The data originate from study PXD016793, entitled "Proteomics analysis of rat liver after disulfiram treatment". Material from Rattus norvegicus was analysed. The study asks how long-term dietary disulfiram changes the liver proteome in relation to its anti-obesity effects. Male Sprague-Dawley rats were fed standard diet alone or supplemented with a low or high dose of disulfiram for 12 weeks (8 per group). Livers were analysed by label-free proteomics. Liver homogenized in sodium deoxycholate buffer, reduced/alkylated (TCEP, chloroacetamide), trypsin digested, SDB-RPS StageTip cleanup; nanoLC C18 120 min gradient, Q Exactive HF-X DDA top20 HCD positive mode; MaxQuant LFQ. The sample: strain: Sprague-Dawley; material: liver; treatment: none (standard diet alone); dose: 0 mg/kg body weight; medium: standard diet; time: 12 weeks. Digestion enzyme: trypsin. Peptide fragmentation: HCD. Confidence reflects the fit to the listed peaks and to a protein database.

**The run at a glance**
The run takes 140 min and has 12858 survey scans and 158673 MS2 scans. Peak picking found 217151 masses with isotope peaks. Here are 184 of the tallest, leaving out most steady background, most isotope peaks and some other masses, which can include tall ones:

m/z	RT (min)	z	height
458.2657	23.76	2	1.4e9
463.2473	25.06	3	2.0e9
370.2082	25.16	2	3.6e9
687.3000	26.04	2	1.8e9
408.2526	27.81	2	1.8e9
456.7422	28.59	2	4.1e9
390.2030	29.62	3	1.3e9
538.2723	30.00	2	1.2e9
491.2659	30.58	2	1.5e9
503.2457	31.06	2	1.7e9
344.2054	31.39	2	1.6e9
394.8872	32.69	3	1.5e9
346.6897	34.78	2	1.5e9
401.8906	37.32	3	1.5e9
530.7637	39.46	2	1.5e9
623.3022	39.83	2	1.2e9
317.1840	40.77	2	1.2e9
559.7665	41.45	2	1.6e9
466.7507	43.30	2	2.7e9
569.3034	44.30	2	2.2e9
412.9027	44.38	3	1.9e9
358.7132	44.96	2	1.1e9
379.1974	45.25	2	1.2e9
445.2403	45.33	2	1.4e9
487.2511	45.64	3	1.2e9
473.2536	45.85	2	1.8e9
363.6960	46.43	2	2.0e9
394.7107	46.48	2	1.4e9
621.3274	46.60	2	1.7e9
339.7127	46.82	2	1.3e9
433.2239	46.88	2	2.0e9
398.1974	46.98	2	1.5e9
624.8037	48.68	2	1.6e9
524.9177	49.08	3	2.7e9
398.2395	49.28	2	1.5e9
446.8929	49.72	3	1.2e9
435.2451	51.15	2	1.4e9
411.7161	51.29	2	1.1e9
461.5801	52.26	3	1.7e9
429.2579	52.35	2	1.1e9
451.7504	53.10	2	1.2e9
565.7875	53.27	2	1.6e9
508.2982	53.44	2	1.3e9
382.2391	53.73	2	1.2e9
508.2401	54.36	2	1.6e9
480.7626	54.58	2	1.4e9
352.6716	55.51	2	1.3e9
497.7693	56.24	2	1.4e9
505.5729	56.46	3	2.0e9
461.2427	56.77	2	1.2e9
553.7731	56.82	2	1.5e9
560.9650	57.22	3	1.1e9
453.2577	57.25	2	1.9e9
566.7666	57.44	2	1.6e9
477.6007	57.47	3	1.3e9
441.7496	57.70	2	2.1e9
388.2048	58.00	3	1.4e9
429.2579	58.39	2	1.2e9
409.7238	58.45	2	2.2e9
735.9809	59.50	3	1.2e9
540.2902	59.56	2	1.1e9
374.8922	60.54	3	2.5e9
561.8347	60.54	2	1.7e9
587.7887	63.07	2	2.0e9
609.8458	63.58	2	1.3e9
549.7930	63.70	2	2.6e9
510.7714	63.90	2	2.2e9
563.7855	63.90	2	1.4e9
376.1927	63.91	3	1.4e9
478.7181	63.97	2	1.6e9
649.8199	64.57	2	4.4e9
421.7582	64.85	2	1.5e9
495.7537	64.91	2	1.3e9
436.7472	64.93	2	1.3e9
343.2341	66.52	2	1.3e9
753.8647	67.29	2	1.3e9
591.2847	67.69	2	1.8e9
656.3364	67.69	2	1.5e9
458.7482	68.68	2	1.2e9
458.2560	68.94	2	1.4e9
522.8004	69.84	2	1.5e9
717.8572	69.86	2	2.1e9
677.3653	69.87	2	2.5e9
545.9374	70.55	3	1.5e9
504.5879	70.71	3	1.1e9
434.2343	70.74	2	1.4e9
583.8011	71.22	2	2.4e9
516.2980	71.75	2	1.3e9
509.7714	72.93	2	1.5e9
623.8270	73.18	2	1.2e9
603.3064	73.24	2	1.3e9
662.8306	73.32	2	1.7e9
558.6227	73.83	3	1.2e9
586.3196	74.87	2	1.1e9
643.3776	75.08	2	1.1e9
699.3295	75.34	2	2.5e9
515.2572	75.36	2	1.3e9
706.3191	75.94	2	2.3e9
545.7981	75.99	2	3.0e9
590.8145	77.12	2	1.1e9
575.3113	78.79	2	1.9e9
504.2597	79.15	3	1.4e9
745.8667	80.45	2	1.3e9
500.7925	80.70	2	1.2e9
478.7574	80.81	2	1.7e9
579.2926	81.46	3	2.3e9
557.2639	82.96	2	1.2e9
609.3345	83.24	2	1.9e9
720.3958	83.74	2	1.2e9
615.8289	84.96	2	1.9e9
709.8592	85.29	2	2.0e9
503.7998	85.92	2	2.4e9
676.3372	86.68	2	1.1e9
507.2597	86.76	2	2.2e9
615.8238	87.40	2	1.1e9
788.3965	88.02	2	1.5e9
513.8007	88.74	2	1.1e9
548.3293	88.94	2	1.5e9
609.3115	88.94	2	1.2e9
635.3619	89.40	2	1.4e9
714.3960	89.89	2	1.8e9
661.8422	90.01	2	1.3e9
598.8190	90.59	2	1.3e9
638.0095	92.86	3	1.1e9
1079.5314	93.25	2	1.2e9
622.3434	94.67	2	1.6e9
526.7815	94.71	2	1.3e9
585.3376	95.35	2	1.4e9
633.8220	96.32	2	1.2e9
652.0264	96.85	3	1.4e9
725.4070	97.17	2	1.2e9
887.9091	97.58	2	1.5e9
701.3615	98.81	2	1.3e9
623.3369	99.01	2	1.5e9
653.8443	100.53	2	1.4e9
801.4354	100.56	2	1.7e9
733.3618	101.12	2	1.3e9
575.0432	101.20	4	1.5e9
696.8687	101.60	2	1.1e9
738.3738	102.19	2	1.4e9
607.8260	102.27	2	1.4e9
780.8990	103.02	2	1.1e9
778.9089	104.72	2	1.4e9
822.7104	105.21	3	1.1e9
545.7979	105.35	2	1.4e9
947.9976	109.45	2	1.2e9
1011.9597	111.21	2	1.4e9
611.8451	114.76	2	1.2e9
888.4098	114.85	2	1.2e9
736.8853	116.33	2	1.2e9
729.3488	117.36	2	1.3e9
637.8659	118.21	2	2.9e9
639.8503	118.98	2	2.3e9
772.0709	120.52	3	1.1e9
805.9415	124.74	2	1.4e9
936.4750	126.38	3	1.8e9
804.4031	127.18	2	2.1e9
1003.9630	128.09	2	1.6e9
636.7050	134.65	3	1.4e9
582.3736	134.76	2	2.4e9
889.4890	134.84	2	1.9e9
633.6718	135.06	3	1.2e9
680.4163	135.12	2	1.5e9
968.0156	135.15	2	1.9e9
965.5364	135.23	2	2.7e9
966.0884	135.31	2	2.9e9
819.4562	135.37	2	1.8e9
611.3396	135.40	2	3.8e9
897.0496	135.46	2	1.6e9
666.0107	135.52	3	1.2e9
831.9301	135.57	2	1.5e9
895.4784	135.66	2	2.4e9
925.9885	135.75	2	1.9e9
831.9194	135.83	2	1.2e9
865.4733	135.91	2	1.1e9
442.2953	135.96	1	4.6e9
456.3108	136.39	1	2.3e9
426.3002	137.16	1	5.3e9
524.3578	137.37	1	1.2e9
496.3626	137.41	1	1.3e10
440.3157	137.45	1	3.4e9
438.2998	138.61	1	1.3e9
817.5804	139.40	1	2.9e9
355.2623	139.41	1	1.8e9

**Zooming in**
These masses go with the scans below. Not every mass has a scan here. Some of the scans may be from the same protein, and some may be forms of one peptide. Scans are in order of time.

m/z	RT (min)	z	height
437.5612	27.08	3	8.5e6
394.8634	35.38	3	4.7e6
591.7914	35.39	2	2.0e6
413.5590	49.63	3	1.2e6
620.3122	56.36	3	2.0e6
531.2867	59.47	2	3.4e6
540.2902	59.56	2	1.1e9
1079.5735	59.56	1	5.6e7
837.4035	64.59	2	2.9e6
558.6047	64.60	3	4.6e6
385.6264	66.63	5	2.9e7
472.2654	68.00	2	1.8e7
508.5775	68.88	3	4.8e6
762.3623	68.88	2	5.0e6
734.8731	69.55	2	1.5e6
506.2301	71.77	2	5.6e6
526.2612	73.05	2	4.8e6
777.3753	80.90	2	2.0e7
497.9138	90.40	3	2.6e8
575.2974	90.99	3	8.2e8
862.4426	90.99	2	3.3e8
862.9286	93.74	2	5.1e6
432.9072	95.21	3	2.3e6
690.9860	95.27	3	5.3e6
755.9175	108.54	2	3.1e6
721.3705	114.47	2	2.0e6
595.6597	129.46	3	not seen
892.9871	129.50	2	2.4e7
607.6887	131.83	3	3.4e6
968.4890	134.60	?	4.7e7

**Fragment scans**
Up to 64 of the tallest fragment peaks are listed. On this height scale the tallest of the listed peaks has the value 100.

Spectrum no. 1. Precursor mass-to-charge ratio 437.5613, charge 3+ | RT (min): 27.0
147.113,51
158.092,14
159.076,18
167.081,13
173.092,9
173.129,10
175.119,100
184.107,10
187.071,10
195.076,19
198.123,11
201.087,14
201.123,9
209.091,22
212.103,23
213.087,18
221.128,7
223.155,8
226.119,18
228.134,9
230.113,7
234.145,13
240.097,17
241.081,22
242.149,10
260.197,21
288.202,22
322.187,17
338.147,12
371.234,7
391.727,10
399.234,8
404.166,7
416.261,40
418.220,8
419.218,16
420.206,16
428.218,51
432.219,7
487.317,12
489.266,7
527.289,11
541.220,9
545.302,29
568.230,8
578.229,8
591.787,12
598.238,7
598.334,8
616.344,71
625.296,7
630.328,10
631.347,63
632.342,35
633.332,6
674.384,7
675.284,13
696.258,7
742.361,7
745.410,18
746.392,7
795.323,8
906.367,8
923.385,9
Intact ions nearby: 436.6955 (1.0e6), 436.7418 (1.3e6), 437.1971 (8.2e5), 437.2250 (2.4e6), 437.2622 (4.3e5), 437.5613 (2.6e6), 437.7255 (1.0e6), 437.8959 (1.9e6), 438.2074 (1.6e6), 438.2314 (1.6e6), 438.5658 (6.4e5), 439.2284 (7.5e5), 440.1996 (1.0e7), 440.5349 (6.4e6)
Fragment assignments: 147.11 (y1); 260.20 (y2); 487.32 (y4); 591.79 (y10++); 371.23 (y3-NH3); 226.12 (b2-H2O); 541.22 (b5-NH3); 404.17 (b7-NH3++)
Shortlist: {"KDAENHEVQLK": "very likely, 90%"}
Protein: Nuclear migration protein nudC (Nudc, Q63525)

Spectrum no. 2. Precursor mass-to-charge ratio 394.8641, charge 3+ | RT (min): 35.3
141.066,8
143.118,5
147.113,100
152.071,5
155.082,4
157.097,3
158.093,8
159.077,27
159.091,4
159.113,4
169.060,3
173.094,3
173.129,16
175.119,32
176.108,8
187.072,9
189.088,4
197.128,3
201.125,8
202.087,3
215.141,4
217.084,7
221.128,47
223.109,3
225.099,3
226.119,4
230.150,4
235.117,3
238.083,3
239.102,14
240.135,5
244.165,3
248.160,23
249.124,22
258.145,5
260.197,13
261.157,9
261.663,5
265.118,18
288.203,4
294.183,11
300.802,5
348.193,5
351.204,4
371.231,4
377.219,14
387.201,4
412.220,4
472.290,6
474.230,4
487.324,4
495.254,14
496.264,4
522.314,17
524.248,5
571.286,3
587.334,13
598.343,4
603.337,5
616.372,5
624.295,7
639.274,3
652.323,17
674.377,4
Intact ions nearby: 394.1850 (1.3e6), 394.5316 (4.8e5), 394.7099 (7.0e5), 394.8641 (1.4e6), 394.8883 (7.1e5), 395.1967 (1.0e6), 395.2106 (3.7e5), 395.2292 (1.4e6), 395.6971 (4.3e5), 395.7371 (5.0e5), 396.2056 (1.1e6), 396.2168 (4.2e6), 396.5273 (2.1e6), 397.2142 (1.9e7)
Compared with scan 1, this peptide measures about 128.09 Da lighter. Recurring here: that scan's y1, y2 and y4.
Fragment assignments: 147.11 (y1); 260.20 (y2); 487.32 (y4); 244.17 (y4++); 616.37 (y5); 377.22 (y6++); 187.07 (b2); 371.23 (y3-NH3); 169.06 (b2-H2O); 159.08 (a2)
Shortlist: {"DAENHEVQLK": "near certain, 99%"}
Protein: Nuclear migration protein nudC (Nudc, Q63525)

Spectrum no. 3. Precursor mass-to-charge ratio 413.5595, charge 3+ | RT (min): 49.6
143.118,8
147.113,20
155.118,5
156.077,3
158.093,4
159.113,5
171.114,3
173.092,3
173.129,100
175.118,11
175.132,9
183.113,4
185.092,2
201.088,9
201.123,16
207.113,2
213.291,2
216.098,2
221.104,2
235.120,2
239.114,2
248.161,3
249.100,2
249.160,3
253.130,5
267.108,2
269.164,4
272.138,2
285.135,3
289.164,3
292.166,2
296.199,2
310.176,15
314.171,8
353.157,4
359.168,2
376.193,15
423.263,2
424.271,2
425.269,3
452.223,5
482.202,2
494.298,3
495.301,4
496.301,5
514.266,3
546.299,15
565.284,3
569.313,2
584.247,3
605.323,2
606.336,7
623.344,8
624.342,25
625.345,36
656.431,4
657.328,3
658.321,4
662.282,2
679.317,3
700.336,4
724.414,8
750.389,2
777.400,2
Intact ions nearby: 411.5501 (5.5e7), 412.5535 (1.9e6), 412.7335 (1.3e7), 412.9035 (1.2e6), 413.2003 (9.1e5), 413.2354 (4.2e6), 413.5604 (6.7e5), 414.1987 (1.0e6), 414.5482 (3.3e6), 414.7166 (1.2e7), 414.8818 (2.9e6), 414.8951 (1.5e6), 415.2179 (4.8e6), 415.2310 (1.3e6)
Fragment assignments: 175.12 (y1); 289.16 (y2); 376.19 (y3); 546.30 (y5); 216.10 (b3); 353.16 (b4); 452.22 (b5); 750.39 (b8); 158.09 (y1-NH3); 272.14 (y2-NH3); 359.17 (y3-NH3); 657.33 (y6-NH3)
Shortlist: {"GGTHVLQGLSNR": "near certain, 99%"}
Protein: Ubiquitin thioesterase OTU1 (Yod1, Q32Q05)

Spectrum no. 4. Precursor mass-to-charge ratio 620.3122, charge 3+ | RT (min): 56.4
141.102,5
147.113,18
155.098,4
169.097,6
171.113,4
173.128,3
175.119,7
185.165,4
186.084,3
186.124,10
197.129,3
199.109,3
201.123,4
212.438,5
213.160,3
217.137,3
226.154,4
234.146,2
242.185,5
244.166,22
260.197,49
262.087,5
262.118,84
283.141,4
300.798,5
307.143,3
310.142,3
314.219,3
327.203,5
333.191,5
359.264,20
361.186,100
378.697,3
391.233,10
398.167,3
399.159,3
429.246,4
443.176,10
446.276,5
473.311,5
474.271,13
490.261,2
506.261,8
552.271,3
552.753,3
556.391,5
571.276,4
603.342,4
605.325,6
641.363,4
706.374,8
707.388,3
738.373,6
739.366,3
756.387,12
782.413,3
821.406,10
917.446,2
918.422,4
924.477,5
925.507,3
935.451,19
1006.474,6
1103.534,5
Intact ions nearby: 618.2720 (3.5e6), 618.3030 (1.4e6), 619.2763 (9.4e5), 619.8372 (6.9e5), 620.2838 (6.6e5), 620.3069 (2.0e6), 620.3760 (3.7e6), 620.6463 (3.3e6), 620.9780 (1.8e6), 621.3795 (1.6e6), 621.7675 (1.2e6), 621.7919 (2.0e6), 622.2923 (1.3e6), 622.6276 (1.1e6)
Fragment assignments: 147.11 (y1); 244.17 (y2); 391.23 (y3); 506.26 (y4); 605.33 (y5); 706.37 (y6); 821.41 (y7); 935.45 (y8); 1006.47 (y9); 1103.53 (y10); 552.27 (y10++); 186.12 (b2); 314.22 (b3); 641.36 (b6); 756.39 (b7); 378.70 (b7++); 924.48 (b9); 226.15 (y2-H2O); 918.42 (y8-NH3); 169.10 (b2-NH3); 738.37 (b7-H2O); 739.37 (b7-NH3); 283.14 (int. PAN); 327.20 (int. KPT); 398.17 (int. DPAN); 443.18 (int. PTED)
Shortlist: {"GKKPTEDPANDTVDFPK": "near certain, 99%"}
Protein: Catenin delta 1 (Ctnnd1, A0ABK0LIE1)

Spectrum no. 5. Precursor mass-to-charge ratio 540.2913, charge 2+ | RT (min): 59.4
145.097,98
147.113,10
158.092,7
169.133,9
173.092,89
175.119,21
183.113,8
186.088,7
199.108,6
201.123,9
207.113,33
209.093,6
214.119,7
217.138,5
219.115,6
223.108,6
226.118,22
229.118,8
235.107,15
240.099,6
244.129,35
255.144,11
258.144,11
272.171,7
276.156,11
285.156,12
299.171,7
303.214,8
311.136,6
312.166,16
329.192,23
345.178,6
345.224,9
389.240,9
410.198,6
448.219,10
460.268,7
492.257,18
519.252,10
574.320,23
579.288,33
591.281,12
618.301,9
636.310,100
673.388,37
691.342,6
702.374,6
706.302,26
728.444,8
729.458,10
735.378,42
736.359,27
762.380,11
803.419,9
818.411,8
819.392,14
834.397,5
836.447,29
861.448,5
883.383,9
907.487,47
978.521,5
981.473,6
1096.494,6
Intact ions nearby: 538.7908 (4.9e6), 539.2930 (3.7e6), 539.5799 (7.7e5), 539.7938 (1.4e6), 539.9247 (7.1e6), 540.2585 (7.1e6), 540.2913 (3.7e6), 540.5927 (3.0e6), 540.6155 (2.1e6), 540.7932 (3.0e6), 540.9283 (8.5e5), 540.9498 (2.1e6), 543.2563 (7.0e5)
Fragment assignments: 147.11 (y1); 276.16 (y2); 389.24 (y3); 574.32 (y5); 673.39 (y6); 836.45 (y7); 907.49 (y8); 978.52 (y9); 173.09 (b2); 244.13 (b3); 691.34 (b7); 258.14 (y2-H2O); 226.12 (b3-H2O); 145.10 (a2); 158.09 (int. NA-CO); 186.09 (int. NA); 207.11 (int. AY-CO); 214.12 (int. VN); 235.11 (int. AY); 285.16 (int. VNA); 299.17 (int. NAI); 448.22 (int. AYVN)
Shortlist: {"TAAYVNAIEK": "near certain, 99%"}
Protein: Glutamate dehydrogenase 1, mitochondrial (Glud1, P10860)

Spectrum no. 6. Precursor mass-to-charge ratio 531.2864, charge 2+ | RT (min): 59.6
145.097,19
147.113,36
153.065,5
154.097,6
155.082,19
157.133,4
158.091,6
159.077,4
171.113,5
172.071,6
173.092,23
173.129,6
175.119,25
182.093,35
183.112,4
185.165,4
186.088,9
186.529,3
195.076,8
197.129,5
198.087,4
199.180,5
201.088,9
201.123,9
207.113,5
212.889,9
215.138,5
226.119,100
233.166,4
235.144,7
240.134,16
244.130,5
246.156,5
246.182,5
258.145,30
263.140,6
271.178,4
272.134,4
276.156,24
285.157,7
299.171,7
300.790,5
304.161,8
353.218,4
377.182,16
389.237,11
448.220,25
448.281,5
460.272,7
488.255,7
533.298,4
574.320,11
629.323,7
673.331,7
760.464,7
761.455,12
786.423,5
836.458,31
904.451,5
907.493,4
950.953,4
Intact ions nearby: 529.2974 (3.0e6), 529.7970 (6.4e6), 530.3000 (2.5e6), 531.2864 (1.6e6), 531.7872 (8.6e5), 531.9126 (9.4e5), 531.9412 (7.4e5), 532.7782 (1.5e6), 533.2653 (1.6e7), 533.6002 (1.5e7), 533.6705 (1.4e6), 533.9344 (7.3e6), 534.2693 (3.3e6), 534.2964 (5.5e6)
Relative to scan 5, this peptide measures about 18.01 Da lighter. The peaks in common include that scan's y1, y2, y3, y5, y7 and y8. Moved by the same mass: scan 5's b2 to 155.08, b3 to 226.12, b7 to 673.33.
Fragment assignments: 147.11 (y1); 276.16 (y2); 389.24 (y3); 460.27 (y4); 574.32 (y5); 836.46 (y7); 907.49 (y8); 155.08 (b2); 226.12 (b3); 488.26 (b5); 673.33 (b7); 786.42 (b8); 258.15 (y2-H2O); 158.09 (int. NA-CO); 186.09 (int. NA); 235.14 (int. YV-CO); 263.14 (int. YV); 285.16 (int. VNA); 299.17 (int. NAI); 377.18 (int. YVN); 448.22 (int. AYVN)
Shortlist: {"T[-18.0106]AAYVNAIEK": "very likely, 85%"}
Protein: Glutamate dehydrogenase 1, mitochondrial (Glud1, P10860)

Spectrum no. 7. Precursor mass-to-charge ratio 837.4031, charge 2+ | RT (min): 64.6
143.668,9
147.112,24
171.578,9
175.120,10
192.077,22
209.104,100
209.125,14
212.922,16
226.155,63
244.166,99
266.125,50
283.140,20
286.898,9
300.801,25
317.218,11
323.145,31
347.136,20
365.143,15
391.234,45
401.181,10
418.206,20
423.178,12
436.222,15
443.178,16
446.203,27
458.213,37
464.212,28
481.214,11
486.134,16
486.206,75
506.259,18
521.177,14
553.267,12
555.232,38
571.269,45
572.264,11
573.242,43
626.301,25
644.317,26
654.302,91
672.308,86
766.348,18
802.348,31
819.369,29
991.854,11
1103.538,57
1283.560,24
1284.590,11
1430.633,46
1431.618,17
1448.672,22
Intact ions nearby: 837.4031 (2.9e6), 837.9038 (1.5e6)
Against scan 4, this peptide measures about 185.12 Da lighter. Shared peaks include scan 4's y1, y2, y3, y4 and y10. Shifted by that mass: scan 4's b7 to 571.27 (b5 here).
Fragment assignments: 147.11 (y1); 244.17 (y2); 391.23 (y3); 506.26 (y4); 1103.54 (y10); 1448.67 (y13); 226.16 (b2); 571.27 (b5); 1283.56 (b12); 1430.63 (b13); 1431.62 (y13-NH3); 209.13 (b2-NH3); 553.27 (b5-H2O); 418.21 (b8-H2O++); 283.14 (int. PAN); 443.18 (int. PTED)
Shortlist: {"KPTEDPANDTVDFPK": "very likely, 90%"}
Protein: Catenin delta 1 (Ctnnd1, A0ABK0LIE1)

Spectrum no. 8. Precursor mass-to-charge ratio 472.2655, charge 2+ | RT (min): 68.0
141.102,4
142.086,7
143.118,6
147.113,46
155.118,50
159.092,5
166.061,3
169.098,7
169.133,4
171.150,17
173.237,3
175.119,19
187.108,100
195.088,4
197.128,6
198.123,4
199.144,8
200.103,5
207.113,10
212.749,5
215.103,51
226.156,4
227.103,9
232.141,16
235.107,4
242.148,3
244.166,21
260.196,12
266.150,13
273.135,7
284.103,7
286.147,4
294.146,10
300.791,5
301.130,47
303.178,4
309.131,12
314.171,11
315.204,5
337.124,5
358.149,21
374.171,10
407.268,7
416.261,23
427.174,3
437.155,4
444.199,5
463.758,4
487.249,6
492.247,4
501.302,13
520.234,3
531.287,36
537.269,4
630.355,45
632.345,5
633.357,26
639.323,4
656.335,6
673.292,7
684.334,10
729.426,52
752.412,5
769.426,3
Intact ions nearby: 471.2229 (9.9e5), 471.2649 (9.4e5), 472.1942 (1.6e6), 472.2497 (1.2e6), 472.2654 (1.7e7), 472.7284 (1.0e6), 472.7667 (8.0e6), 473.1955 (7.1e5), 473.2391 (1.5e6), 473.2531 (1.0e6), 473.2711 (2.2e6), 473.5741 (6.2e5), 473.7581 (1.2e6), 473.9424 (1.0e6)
Fragment assignments: 175.12 (y1); 303.18 (y2); 416.26 (y3); 531.29 (y4); 266.15 (y4++); 630.36 (y5); 729.43 (y6); 215.10 (b2); 314.17 (b3); 286.15 (y2-NH3); 187.11 (a2); 463.76 (parent-NH3++); 171.15 (int. VV-CO); 199.14 (int. VV); 242.15 (int. IQ)
Shortlist: {"DVVVDIQR": "near certain, 99%"}
Protein: Nuclear migration protein nudC (Nudc, Q63525)

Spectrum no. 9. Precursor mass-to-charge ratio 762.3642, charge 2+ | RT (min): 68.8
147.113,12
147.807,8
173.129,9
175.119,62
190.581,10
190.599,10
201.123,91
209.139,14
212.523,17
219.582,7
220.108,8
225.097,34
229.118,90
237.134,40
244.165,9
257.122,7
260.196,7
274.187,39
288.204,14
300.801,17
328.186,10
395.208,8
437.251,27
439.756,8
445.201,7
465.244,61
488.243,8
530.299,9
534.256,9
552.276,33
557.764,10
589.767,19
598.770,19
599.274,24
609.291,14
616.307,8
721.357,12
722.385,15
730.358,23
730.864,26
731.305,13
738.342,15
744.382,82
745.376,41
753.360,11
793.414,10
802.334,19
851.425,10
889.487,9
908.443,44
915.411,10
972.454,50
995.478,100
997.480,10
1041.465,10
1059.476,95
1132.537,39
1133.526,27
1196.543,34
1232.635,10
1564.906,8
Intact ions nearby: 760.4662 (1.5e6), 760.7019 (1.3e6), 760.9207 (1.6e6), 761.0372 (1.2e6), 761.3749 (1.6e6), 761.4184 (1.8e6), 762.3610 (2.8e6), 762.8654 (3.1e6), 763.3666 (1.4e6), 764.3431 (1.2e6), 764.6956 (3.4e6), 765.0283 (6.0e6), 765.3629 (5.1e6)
Fragment assignments: 175.12 (y1); 731.31 (y5); 802.33 (y6); 915.41 (y7); 972.45 (y8); 1059.48 (y9); 1196.54 (y10); 598.77 (y10++); 229.12 (b2); 328.19 (b3); 465.24 (b4); 552.28 (b5); 609.29 (b6); 722.39 (b7); 793.41 (b8); 1041.47 (y9-H2O); 589.77 (y10-H2O++); 201.12 (a2); 437.25 (a4); 753.36 (parent-H2O++); 209.14 (int. VH-CO); 225.10 (int. HS); 237.13 (int. VH); 599.27 (y10++ isotope)
Shortlist: {"DIVHSGLAYTM[+31.9898]ER": "very likely, 85%"}
Protein: Glutamate dehydrogenase 1, mitochondrial (Glud1, P10860)

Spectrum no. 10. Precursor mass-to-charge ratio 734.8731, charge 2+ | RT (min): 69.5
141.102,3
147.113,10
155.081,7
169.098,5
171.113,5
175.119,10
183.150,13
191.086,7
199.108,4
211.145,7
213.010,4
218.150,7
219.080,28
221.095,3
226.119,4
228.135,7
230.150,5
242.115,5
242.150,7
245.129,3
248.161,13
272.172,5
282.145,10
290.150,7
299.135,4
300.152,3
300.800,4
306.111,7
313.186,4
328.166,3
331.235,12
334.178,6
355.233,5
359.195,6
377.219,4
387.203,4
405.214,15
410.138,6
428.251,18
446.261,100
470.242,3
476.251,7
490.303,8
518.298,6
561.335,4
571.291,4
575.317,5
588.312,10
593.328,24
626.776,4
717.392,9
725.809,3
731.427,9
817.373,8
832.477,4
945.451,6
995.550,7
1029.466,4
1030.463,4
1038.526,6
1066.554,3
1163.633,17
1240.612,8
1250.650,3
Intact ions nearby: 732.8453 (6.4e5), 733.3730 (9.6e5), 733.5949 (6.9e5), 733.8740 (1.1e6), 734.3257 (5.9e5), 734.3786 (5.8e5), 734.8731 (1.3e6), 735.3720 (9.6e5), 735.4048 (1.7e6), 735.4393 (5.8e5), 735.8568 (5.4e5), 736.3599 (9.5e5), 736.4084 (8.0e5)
Fragment assignments: 147.11 (y1); 218.15 (y2); 731.43 (y7); 832.48 (y8); 995.55 (y9); 1163.63 (y11); 1250.65 (y12); 219.08 (b2); 306.11 (b3); 155.08 (b2-CH4SO); 242.12 (b3-CH4SO); 191.09 (a2)
Shortlist: {"M[+15.9949]ASPAYTPLTTTAK": "near certain, 99%"}
Protein: PPFIA binding protein 2 (Ppfibp2, A0A8I5ZVX1)

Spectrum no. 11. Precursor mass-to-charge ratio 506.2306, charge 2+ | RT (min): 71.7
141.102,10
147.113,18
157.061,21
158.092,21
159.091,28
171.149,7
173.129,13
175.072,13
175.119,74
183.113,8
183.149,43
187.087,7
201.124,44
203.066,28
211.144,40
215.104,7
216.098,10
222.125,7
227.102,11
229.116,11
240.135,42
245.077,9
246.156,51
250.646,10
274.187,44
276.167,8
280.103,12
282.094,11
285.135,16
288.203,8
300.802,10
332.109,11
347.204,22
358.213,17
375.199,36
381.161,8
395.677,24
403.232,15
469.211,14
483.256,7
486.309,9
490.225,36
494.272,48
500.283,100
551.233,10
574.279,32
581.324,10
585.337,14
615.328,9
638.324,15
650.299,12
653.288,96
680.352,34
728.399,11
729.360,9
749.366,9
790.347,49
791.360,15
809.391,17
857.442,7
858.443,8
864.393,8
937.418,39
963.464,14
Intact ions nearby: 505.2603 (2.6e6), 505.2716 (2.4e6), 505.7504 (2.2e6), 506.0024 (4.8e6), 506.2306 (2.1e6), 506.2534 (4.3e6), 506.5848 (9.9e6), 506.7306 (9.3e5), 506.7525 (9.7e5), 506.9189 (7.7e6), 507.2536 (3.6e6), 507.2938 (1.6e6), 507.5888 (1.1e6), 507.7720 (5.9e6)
Fragment assignments: 175.12 (y1); 276.17 (y2); 347.20 (y3); 494.27 (y4); 680.35 (y5); 809.39 (y6); 203.07 (b2); 332.11 (b3); 158.09 (y1-NH3); 175.07 (a2); 159.09 (Imm-W)
Shortlist: {"SDEWFATR": "near certain, 99%"}
Protein: Glyoxalase domain-containing protein 4 (Glod4, Q5I0D1)

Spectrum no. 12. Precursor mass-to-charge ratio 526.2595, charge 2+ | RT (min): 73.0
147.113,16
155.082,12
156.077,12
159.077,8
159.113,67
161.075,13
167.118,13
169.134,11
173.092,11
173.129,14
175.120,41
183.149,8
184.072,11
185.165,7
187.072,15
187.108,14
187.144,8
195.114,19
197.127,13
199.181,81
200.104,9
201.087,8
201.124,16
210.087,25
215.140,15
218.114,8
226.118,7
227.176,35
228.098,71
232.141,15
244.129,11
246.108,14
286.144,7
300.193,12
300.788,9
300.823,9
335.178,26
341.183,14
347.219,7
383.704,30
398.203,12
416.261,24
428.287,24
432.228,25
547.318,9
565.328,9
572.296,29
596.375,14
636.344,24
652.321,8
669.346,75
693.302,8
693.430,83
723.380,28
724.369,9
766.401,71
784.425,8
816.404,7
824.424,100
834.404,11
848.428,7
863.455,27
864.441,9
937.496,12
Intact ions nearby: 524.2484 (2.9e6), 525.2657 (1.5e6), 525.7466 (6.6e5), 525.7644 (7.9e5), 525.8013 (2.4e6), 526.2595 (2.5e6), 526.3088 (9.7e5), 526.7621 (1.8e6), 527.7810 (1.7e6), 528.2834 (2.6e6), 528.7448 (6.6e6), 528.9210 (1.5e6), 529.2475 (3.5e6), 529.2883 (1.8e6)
Fragment assignments: 175.12 (y1); 572.30 (y4); 669.35 (y5); 335.18 (y5++); 766.40 (y6); 383.70 (y6++); 863.46 (y7); 432.23 (y7++); 652.32 (y5-NH3); 161.08 (a2)
Shortlist: {"GMPPPPNWR": "very likely, 85%"}
Protein: Catenin delta 1 (Ctnnd1, A0ABK0LIE1)

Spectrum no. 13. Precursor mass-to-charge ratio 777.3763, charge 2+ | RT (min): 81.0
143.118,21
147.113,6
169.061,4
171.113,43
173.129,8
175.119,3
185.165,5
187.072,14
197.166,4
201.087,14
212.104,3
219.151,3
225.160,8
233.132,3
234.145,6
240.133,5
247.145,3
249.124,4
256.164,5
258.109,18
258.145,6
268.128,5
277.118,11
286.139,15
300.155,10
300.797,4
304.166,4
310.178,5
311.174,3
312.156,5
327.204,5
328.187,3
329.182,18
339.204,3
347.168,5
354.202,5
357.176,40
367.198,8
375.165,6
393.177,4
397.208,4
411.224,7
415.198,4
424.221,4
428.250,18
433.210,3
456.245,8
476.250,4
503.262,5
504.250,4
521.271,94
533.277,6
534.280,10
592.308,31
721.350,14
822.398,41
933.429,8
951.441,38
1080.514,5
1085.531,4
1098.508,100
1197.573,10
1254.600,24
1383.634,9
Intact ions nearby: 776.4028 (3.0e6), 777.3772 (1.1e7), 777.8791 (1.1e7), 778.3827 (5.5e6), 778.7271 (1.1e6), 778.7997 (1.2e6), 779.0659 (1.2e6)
Fragment assignments: 147.11 (y1); 310.18 (y2); 367.20 (y3); 424.22 (y4); 521.27 (y5); 592.31 (y6); 721.35 (y7); 822.40 (y8); 951.44 (y9); 1098.51 (y10); 1197.57 (y11); 1254.60 (y12); 1383.63 (y13); 171.11 (b2); 300.16 (b3); 357.18 (b4); 456.25 (b5); 504.25 (y5-NH3); 933.43 (y9-H2O); 143.12 (a2); 329.18 (a4); 428.25 (a5); 169.06 (int. EG-H2O); 187.07 (int. EG); 201.09 (int. AE); 212.10 (int. PGG); 219.15 (int. VF-CO); 247.15 (int. VF); 249.12 (int. FE-CO); 258.11 (int. AEG); 268.13 (int. EGV-H2O); 277.12 (int. FE); 286.14 (int. EGV); 304.17 (int. GVF); 375.17 (int. PGGY); 433.21 (int. EGVF)
Shortlist: {"VAEGVFETEAPGGYK": "near certain, 99%"}
Protein: Glyoxalase domain-containing protein 4 (Glod4, Q5I0D1)

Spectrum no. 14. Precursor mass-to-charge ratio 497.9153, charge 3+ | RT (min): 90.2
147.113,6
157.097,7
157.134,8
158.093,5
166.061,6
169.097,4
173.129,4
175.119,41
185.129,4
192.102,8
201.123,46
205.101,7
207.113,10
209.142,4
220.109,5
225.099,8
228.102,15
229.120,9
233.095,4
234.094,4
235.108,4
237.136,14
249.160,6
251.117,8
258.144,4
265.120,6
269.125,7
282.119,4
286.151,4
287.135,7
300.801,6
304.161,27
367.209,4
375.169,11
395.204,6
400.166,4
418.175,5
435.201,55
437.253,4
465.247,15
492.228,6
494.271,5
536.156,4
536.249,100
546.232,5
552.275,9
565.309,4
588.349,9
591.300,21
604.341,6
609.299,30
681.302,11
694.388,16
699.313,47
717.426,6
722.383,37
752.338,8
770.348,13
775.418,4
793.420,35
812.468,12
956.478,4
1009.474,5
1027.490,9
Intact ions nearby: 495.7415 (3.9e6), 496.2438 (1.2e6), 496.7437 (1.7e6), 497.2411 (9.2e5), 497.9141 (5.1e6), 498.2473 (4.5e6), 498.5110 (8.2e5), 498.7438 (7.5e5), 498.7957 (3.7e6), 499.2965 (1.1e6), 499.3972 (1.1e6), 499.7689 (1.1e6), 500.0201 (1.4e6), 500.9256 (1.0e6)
Relative to scan 9, the neutral mass is about 31.99 Da lighter. The peaks in common include that scan's b2, b4, b5, b6, b7, b8 and y1. Moved by the same mass: that scan's y5 to 699.31, y6 to 770.35, y9 to 1027.49.
Fragment assignments: 175.12 (y1); 304.16 (y2); 435.20 (y3); 536.25 (y4); 699.31 (y5); 770.35 (y6); 1027.49 (y9); 229.12 (b2); 465.25 (b4); 552.28 (b5); 609.30 (b6); 722.38 (b7); 793.42 (b8); 956.48 (b9); 158.09 (y1-NH3); 286.15 (y2-H2O); 287.14 (y2-NH3); 418.18 (y3-NH3); 681.30 (y5-H2O); 752.34 (y6-H2O); 1009.47 (y9-H2O); 775.42 (b8-H2O); 201.12 (a2); 437.25 (a4); 694.39 (a7); 157.13 (int. LA-CO); 185.13 (int. LA); 205.10 (int. TM-CO); 207.11 (int. AY-CO); 209.14 (int. VH-CO); 225.10 (int. HS); 233.10 (int. TM); 235.11 (int. AY); 237.14 (int. VH); 258.14 (int. SGL); 265.12 (int. YT); 282.12 (int. HSG); 395.20 (int. HSGL)
Shortlist: {"DIVHSGLAYTMER": "near certain, 99%"}
Protein: Glutamate dehydrogenase 1, mitochondrial (Glud1, P10860)

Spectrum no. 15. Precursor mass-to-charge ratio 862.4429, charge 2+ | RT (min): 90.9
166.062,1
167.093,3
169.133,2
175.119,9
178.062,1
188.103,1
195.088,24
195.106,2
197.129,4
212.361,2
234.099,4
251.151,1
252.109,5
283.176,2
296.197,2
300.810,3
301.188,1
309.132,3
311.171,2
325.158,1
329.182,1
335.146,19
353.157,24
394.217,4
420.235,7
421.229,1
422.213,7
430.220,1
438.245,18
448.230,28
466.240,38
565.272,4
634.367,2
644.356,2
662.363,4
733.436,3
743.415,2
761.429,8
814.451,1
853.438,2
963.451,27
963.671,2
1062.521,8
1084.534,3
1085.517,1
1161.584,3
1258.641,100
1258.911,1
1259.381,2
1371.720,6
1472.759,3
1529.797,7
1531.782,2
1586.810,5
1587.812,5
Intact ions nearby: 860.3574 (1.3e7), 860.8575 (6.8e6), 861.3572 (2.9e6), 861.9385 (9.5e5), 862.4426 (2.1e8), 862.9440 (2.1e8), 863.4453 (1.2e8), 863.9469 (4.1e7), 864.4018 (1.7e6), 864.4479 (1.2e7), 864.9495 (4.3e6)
Fragment assignments: 175.12 (y1); 565.27 (y4); 963.45 (y8); 1062.52 (y9); 1161.58 (y10); 1258.64 (y11); 1371.72 (y12); 1529.80 (y14); 1586.81 (y15); 195.09 (b2); 252.11 (b3); 353.16 (b4); 466.24 (b5); 662.36 (b7); 761.43 (b8); 234.10 (b3-H2O); 335.15 (b4-H2O); 448.23 (b5-H2O); 644.36 (b7-H2O); 743.42 (b8-H2O); 167.09 (a2); 438.25 (a5); 634.37 (a7); 733.44 (a8); 853.44 (parent-H2O++); 169.13 (int. PV-CO); 197.13 (int. PV); 296.20 (int. PVV); 329.18 (int. GGTI); 1587.81 (y15 isotope)
Shortlist: {"HGGTIPVVPTAEFQDR": "near certain, 99%"}
Protein: Glutamate dehydrogenase 1, mitochondrial (Glud1, P10860)

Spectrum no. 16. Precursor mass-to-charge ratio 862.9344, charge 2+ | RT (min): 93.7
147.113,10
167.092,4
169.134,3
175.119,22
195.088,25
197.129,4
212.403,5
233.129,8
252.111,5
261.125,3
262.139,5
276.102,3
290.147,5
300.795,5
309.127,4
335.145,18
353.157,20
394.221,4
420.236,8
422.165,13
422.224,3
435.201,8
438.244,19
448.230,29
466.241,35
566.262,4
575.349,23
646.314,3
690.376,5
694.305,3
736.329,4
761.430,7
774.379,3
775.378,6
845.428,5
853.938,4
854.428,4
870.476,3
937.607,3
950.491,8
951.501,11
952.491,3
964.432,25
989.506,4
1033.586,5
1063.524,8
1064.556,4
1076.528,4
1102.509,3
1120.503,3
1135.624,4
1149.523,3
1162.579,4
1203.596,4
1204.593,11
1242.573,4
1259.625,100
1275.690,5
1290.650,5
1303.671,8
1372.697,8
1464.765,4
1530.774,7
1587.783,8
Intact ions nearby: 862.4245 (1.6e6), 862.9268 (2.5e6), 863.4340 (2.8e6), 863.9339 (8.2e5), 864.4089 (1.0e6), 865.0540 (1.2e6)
Relative to scan 15, this peptide measures about 0.98 Da heavier. The peaks in common include scan 15's b2, b3, b4, b5, b8 and y1. Shifted by that mass: that scan's y4 to 566.26, y8 to 964.43, y9 to 1063.52, y10 to 1162.58, y11 to 1259.63.
Fragment assignments: 175.12 (y1); 290.15 (y2); 566.26 (y4); 964.43 (y8); 1063.52 (y9); 1162.58 (y10); 1259.63 (y11); 1372.70 (y12); 1530.77 (y14); 1587.78 (y15); 195.09 (b2); 252.11 (b3); 353.16 (b4); 466.24 (b5); 761.43 (b8); 335.15 (b4-H2O); 448.23 (b5-H2O); 167.09 (a2); 438.24 (a5); 853.94 (parent-H2O++); 854.43 (parent-NH3++); 169.13 (int. PV-CO); 197.13 (int. PV)
Shortlist: {"HGGTIPVVPTAEFQ[+0.9840]DR": "very likely, 95%"}
Protein: Glutamate dehydrogenase 1, mitochondrial (Glud1, P10860)

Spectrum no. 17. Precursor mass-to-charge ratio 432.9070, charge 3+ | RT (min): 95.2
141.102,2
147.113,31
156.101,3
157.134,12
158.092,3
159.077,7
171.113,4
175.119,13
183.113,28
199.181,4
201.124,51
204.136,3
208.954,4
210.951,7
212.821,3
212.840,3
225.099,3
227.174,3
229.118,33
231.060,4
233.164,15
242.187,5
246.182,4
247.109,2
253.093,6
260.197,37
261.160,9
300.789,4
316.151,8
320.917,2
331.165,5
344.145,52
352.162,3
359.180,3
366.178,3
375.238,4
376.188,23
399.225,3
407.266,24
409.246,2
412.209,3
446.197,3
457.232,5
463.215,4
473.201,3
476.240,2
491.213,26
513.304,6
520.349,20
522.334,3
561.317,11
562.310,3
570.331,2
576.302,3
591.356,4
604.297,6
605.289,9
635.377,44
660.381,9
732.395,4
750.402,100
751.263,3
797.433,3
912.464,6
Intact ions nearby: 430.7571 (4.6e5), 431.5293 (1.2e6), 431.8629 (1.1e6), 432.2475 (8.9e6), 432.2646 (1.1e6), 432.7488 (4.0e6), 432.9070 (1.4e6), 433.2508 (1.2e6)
Fragment assignments: 175.12 (y1); 375.24 (y3); 561.32 (y4); 660.38 (y5); 797.43 (y6); 399.23 (y6++); 912.46 (y7); 159.08 (b2); 158.09 (y1-NH3)
Shortlist: {"SALLDHVWVTR": "very likely, 90%"}
Protein: PPFIA binding protein 2 (Ppfibp2, A0A8I5ZVX1)

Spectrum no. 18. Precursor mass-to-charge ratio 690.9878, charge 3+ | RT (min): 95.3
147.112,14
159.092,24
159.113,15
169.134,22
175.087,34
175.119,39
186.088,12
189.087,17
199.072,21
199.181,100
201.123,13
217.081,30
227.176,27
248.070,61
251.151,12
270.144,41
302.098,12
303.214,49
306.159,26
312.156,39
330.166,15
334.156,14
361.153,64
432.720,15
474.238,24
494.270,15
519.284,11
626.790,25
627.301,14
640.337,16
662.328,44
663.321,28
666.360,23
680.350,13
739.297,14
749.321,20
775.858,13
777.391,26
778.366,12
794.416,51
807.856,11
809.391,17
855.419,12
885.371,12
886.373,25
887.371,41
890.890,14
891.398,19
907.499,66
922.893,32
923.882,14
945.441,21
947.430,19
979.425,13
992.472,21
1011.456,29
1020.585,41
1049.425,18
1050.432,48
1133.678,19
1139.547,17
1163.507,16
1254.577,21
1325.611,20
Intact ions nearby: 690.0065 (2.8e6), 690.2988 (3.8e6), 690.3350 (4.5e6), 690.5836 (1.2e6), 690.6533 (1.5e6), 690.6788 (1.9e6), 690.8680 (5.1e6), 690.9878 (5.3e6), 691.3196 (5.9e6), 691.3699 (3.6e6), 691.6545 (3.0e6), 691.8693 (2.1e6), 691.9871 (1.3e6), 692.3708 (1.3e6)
Relative to scan 11, this peptide measures about 1059.49 Da heavier. Shared peaks include scan 11's y1, y4, y5 and y6.
Fragment assignments: 175.12 (y1); 494.27 (y4); 680.35 (y5); 809.39 (y6); 1011.46 (y8); 1139.55 (y9); 1254.58 (y10); 1325.61 (y11); 807.86 (y14++); 922.89 (y16++); 979.43 (y17++); 227.18 (b2); 890.89 (y16-CH4SO++); 947.43 (y17-CH4SO++); 199.18 (a2); 302.10 (int. DDA); 159.09 (Imm-W); 891.40 (y16-CH4SO++ isotope)
Shortlist: {"LLDDAM[+15.9949]AADKSDEWFATR": "near certain, 99%"}
Protein: Glyoxalase domain-containing protein 4 (Glod4, Q5I0D1)
Probable co-eluting peptide: SC[+57.0215]LLLQFTDKR [z=2] - 248.07 (b2); 303.21 (y2); 361.15 (b3); 474.24 (b4); 666.36 (y5); 794.42 (y6); 907.50 (y7); 1020.59 (y8)

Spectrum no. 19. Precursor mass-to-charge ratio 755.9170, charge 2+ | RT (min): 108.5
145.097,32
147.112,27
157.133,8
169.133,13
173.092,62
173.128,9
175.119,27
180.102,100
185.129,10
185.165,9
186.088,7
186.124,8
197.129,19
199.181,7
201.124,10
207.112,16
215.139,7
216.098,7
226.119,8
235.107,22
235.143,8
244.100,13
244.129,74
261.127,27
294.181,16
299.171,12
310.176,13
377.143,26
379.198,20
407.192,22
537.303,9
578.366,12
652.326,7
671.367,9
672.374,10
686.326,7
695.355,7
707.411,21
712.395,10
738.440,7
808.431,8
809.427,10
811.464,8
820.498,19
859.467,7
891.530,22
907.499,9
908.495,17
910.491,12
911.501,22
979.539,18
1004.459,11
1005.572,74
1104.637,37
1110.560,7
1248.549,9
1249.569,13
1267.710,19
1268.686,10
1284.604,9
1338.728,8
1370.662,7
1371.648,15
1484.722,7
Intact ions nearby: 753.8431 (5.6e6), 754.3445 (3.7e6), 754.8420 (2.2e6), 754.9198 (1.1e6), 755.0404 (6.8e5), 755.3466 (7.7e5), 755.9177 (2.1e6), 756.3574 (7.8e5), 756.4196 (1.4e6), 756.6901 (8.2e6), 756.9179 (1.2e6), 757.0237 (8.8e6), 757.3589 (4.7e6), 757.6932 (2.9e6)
Against scan 5, this peptide measures about 431.25 Da heavier. Recurring here: that scan's b2, b3 and y1. Moved by the same mass: scan 5's y2 to 707.41 (y5 here), y3 to 820.50 (y6 here), y5 to 1005.57 (y8 here), y6 to 1104.64 (y9 here), y7 to 1267.71 (y10 here).
Fragment assignments: 147.11 (y1); 294.18 (y2); 578.37 (y4); 707.41 (y5); 820.50 (y6); 891.53 (y7); 1005.57 (y8); 1104.64 (y9); 1267.71 (y10); 173.09 (b2); 244.13 (b3); 407.19 (b4); 226.12 (b3-H2O); 145.10 (a2); 379.20 (a4); 157.13 (int. AI-CO); 185.13 (int. AI); 186.09 (int. NA); 207.11 (int. AY-CO); 235.11 (int. AY); 299.17 (int. NAI)
Shortlist: {"TAAYVNAIEK[+57.0215]VFK": "likely, 75%"}
Protein: Glutamate dehydrogenase 1, mitochondrial (Glud1, P10860), if the peptide is right

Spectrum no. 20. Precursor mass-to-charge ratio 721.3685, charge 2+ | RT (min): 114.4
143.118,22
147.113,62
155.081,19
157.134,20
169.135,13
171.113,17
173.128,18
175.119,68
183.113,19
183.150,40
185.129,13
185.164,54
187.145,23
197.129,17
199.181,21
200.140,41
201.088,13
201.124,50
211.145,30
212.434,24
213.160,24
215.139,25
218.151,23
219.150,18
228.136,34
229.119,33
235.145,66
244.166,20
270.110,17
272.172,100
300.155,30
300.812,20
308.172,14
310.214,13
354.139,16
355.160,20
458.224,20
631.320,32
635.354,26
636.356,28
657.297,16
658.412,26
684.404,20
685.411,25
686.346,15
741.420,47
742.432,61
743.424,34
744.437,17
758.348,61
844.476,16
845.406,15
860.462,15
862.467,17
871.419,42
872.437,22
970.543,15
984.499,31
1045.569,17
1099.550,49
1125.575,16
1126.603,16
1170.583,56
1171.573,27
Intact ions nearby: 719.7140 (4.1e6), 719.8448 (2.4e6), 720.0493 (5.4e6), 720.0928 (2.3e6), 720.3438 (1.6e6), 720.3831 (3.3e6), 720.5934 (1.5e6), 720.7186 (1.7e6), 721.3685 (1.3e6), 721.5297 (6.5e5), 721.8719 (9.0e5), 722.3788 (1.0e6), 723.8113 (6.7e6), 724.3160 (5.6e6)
Fragment assignments: 175.12 (y1); 657.30 (y5); 758.35 (y6); 871.42 (y7); 984.50 (y8); 1099.55 (y9); 1170.58 (y10); 458.22 (b5); 684.40 (b7); 244.17 (a3); 300.16 (int. IAD); 354.14 (int. SEH)
Shortlist: {"SAIADLLTSEHER": "very likely, 95%"}
Protein: Catenin delta 1 (Ctnnd1, A0ABK0LIE1)

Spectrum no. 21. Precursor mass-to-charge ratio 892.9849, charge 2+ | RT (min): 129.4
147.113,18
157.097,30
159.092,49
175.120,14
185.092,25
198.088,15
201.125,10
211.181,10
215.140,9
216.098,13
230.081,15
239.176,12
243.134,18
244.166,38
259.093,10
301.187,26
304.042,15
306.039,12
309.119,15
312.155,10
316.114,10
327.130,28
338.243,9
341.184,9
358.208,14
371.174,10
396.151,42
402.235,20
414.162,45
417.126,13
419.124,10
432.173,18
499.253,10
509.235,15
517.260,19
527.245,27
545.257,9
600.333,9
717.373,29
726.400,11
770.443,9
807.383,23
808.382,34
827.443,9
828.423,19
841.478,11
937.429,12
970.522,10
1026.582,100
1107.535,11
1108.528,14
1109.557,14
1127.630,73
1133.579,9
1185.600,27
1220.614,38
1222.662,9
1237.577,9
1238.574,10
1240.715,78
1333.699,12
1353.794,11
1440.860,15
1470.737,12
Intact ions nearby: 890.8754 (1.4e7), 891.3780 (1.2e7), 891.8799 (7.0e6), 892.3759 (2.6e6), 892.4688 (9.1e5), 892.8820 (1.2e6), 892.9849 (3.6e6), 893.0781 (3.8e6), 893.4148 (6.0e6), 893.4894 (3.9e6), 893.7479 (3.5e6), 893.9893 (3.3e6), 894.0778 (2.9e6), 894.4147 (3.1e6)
Fragment assignments: 147.11 (y1); 301.19 (y3); 402.24 (y4); 517.26 (y5); 717.37 (y7); 1026.58 (y10); 1127.63 (y11); 1240.72 (y12); 1353.79 (y13); 432.17 (b4); 545.26 (b5); 499.25 (y5-H2O); 327.13 (b3-H2O); 414.16 (b4-H2O); 527.25 (b5-H2O)
Shortlist: {"ESQSILTPLVSLDTPGK": "near certain, 98%"}
Protein: Glyoxalase domain-containing protein 4 (Glod4, Q5I0D1)
Probable co-eluting peptide: SPWSM[+15.9949]DENLMHISYEAGILENPK [z=3] - 185.09 (b2); 244.17 (y2); 358.21 (y3); 371.17 (b3); 600.33 (y5); 770.44 (y7); 841.48 (y8); 970.52 (y9); 1133.58 (y10); 1220.61 (y11); 1333.70 (y12)

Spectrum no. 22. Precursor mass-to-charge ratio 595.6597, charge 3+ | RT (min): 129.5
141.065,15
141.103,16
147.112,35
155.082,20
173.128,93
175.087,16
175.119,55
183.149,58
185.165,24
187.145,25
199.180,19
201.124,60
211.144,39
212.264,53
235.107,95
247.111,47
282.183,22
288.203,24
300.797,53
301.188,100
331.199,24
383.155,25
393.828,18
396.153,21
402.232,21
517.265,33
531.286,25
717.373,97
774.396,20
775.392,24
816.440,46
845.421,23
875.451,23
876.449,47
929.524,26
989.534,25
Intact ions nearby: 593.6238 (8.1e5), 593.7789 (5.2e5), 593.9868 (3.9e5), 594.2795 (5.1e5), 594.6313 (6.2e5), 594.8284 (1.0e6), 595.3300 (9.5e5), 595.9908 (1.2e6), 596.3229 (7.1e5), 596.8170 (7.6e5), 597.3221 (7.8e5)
The same neutral mass as scan 21, in a different charge state and at about the same time. The peaks in common include that scan's y1, y3, y4 and y7.
Fragment assignments: 147.11 (y1); 301.19 (y3); 402.23 (y4); 717.37 (y7); 816.44 (y8); 929.52 (y9)
Shortlist: {"ESQSILTPLVSLDTPGK": "very likely, 90%"}
Protein: Glyoxalase domain-containing protein 4 (Glod4, Q5I0D1)

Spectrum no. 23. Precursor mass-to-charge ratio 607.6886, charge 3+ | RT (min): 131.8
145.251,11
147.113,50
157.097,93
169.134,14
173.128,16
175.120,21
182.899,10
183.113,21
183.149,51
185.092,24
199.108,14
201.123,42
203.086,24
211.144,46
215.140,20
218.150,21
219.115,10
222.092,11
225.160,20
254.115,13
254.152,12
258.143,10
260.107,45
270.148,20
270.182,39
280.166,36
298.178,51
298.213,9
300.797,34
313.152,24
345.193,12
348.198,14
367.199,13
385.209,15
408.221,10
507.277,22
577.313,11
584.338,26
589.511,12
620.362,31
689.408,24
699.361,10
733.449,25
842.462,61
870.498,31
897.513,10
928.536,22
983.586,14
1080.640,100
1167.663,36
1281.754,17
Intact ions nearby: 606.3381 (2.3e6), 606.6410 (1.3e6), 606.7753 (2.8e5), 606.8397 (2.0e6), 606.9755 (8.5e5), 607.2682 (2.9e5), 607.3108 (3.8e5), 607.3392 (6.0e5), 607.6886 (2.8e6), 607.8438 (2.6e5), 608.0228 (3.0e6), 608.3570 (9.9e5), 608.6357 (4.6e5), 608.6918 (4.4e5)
Fragment assignments: 147.11 (y1); 218.15 (y2); 507.28 (y5); 620.36 (y6); 733.45 (y7); 870.50 (y8); 983.59 (y9); 1080.64 (y10); 1167.66 (y11); 584.34 (y11++); 689.41 (y13++); 157.10 (b2); 270.18 (b3); 201.12 (y2-NH3); 183.15 (int. PL-CO); 185.09 (int. SP); 211.14 (int. PL); 215.14 (int. LT); 280.17 (int. SPL-H2O); 298.18 (int. SPL); 385.21 (int. LSSP)
Shortlist: {"GVLSSPLSPLHLLTTSAK": "near certain, 99%"}
Protein: Arf-GAP with dual PH domain-containing protein 2 (Adap2, Q9JK15)

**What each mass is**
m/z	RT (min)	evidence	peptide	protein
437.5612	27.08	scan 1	KDAENHEVQLK	Nudc
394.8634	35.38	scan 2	DAENHEVQLK	Nudc
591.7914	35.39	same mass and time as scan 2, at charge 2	DAENHEVQLK	Nudc
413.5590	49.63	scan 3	GGTHVLQGLSNR	Yod1
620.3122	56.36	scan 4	GKKPTEDPANDTVDFPK	Ctnnd1
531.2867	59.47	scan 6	T[-18.0106]AAYVNAIEK	Glud1
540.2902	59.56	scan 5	TAAYVNAIEK	Glud1
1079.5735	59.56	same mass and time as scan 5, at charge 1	TAAYVNAIEK	Glud1
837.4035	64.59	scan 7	KPTEDPANDTVDFPK	Ctnnd1
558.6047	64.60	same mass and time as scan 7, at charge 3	KPTEDPANDTVDFPK	Ctnnd1
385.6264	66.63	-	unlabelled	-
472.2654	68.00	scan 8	DVVVDIQR	Nudc
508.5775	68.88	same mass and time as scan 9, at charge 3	DIVHSGLAYTM[+31.9898]ER	Glud1
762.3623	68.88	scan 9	DIVHSGLAYTM[+31.9898]ER	Glud1
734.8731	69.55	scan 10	M[+15.9949]ASPAYTPLTTTAK	Ppfibp2
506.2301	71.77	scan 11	SDEWFATR	Glod4
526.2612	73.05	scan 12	GMPPPPNWR	Ctnnd1
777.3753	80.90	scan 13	VAEGVFETEAPGGYK	Glod4
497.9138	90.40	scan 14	DIVHSGLAYTMER	Glud1
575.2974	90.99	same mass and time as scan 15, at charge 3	HGGTIPVVPTAEFQDR	Glud1
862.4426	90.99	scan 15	HGGTIPVVPTAEFQDR	Glud1
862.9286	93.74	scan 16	HGGTIPVVPTAEFQ[+0.9840]DR	Glud1
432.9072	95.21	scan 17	SALLDHVWVTR	Ppfibp2
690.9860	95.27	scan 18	LLDDAM[+15.9949]AADKSDEWFATR	Glod4
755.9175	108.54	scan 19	TAAYVNAIEK[+57.0215]VFK (uncertain)	Glud1, if the peptide is right
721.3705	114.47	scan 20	SAIADLLTSEHER	Ctnnd1
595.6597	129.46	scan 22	ESQSILTPLVSLDTPGK	Glod4
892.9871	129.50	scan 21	ESQSILTPLVSLDTPGK	Glod4
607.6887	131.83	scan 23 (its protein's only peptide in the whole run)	GVLSSPLSPLHLLTTSAK	Adap2 (rests on one peptide)
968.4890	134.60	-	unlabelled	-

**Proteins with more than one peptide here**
- Scans 1, 2 and 8: 3 peptides of Nuclear migration protein nudC (Nudc, Q63525). These scans cover residues 123-133 and 198-205 of its 332 residues.
- Scans 4, 7, 12 and 20: 4 peptides of Catenin delta 1 (Ctnnd1, A0ABK0LIE1). These scans cover residues 356-364, 632-648 and 713-725 of its 967 residues.
- Scans 5, 6, 9, 14, 15 and 16: 3 peptides of Glutamate dehydrogenase 1, mitochondrial (Glud1, P10860). These scans cover residues 481-496, 504-516 and 536-545 of its 558 residues. Scan 19 may belong here too.
- Scans 10 and 17: 2 peptides of PPFIA binding protein 2 (Ppfibp2, A0A8I5ZVX1). These scans cover residues 699-709 and 869-882 of its 981 residues.
- Scans 11, 13, 18, 21 and 22: 4 peptides of Glyoxalase domain-containing protein 4 (Glod4, Q5I0D1). These scans cover residues 110-124, 221-237 and 274-291 of its 298 residues.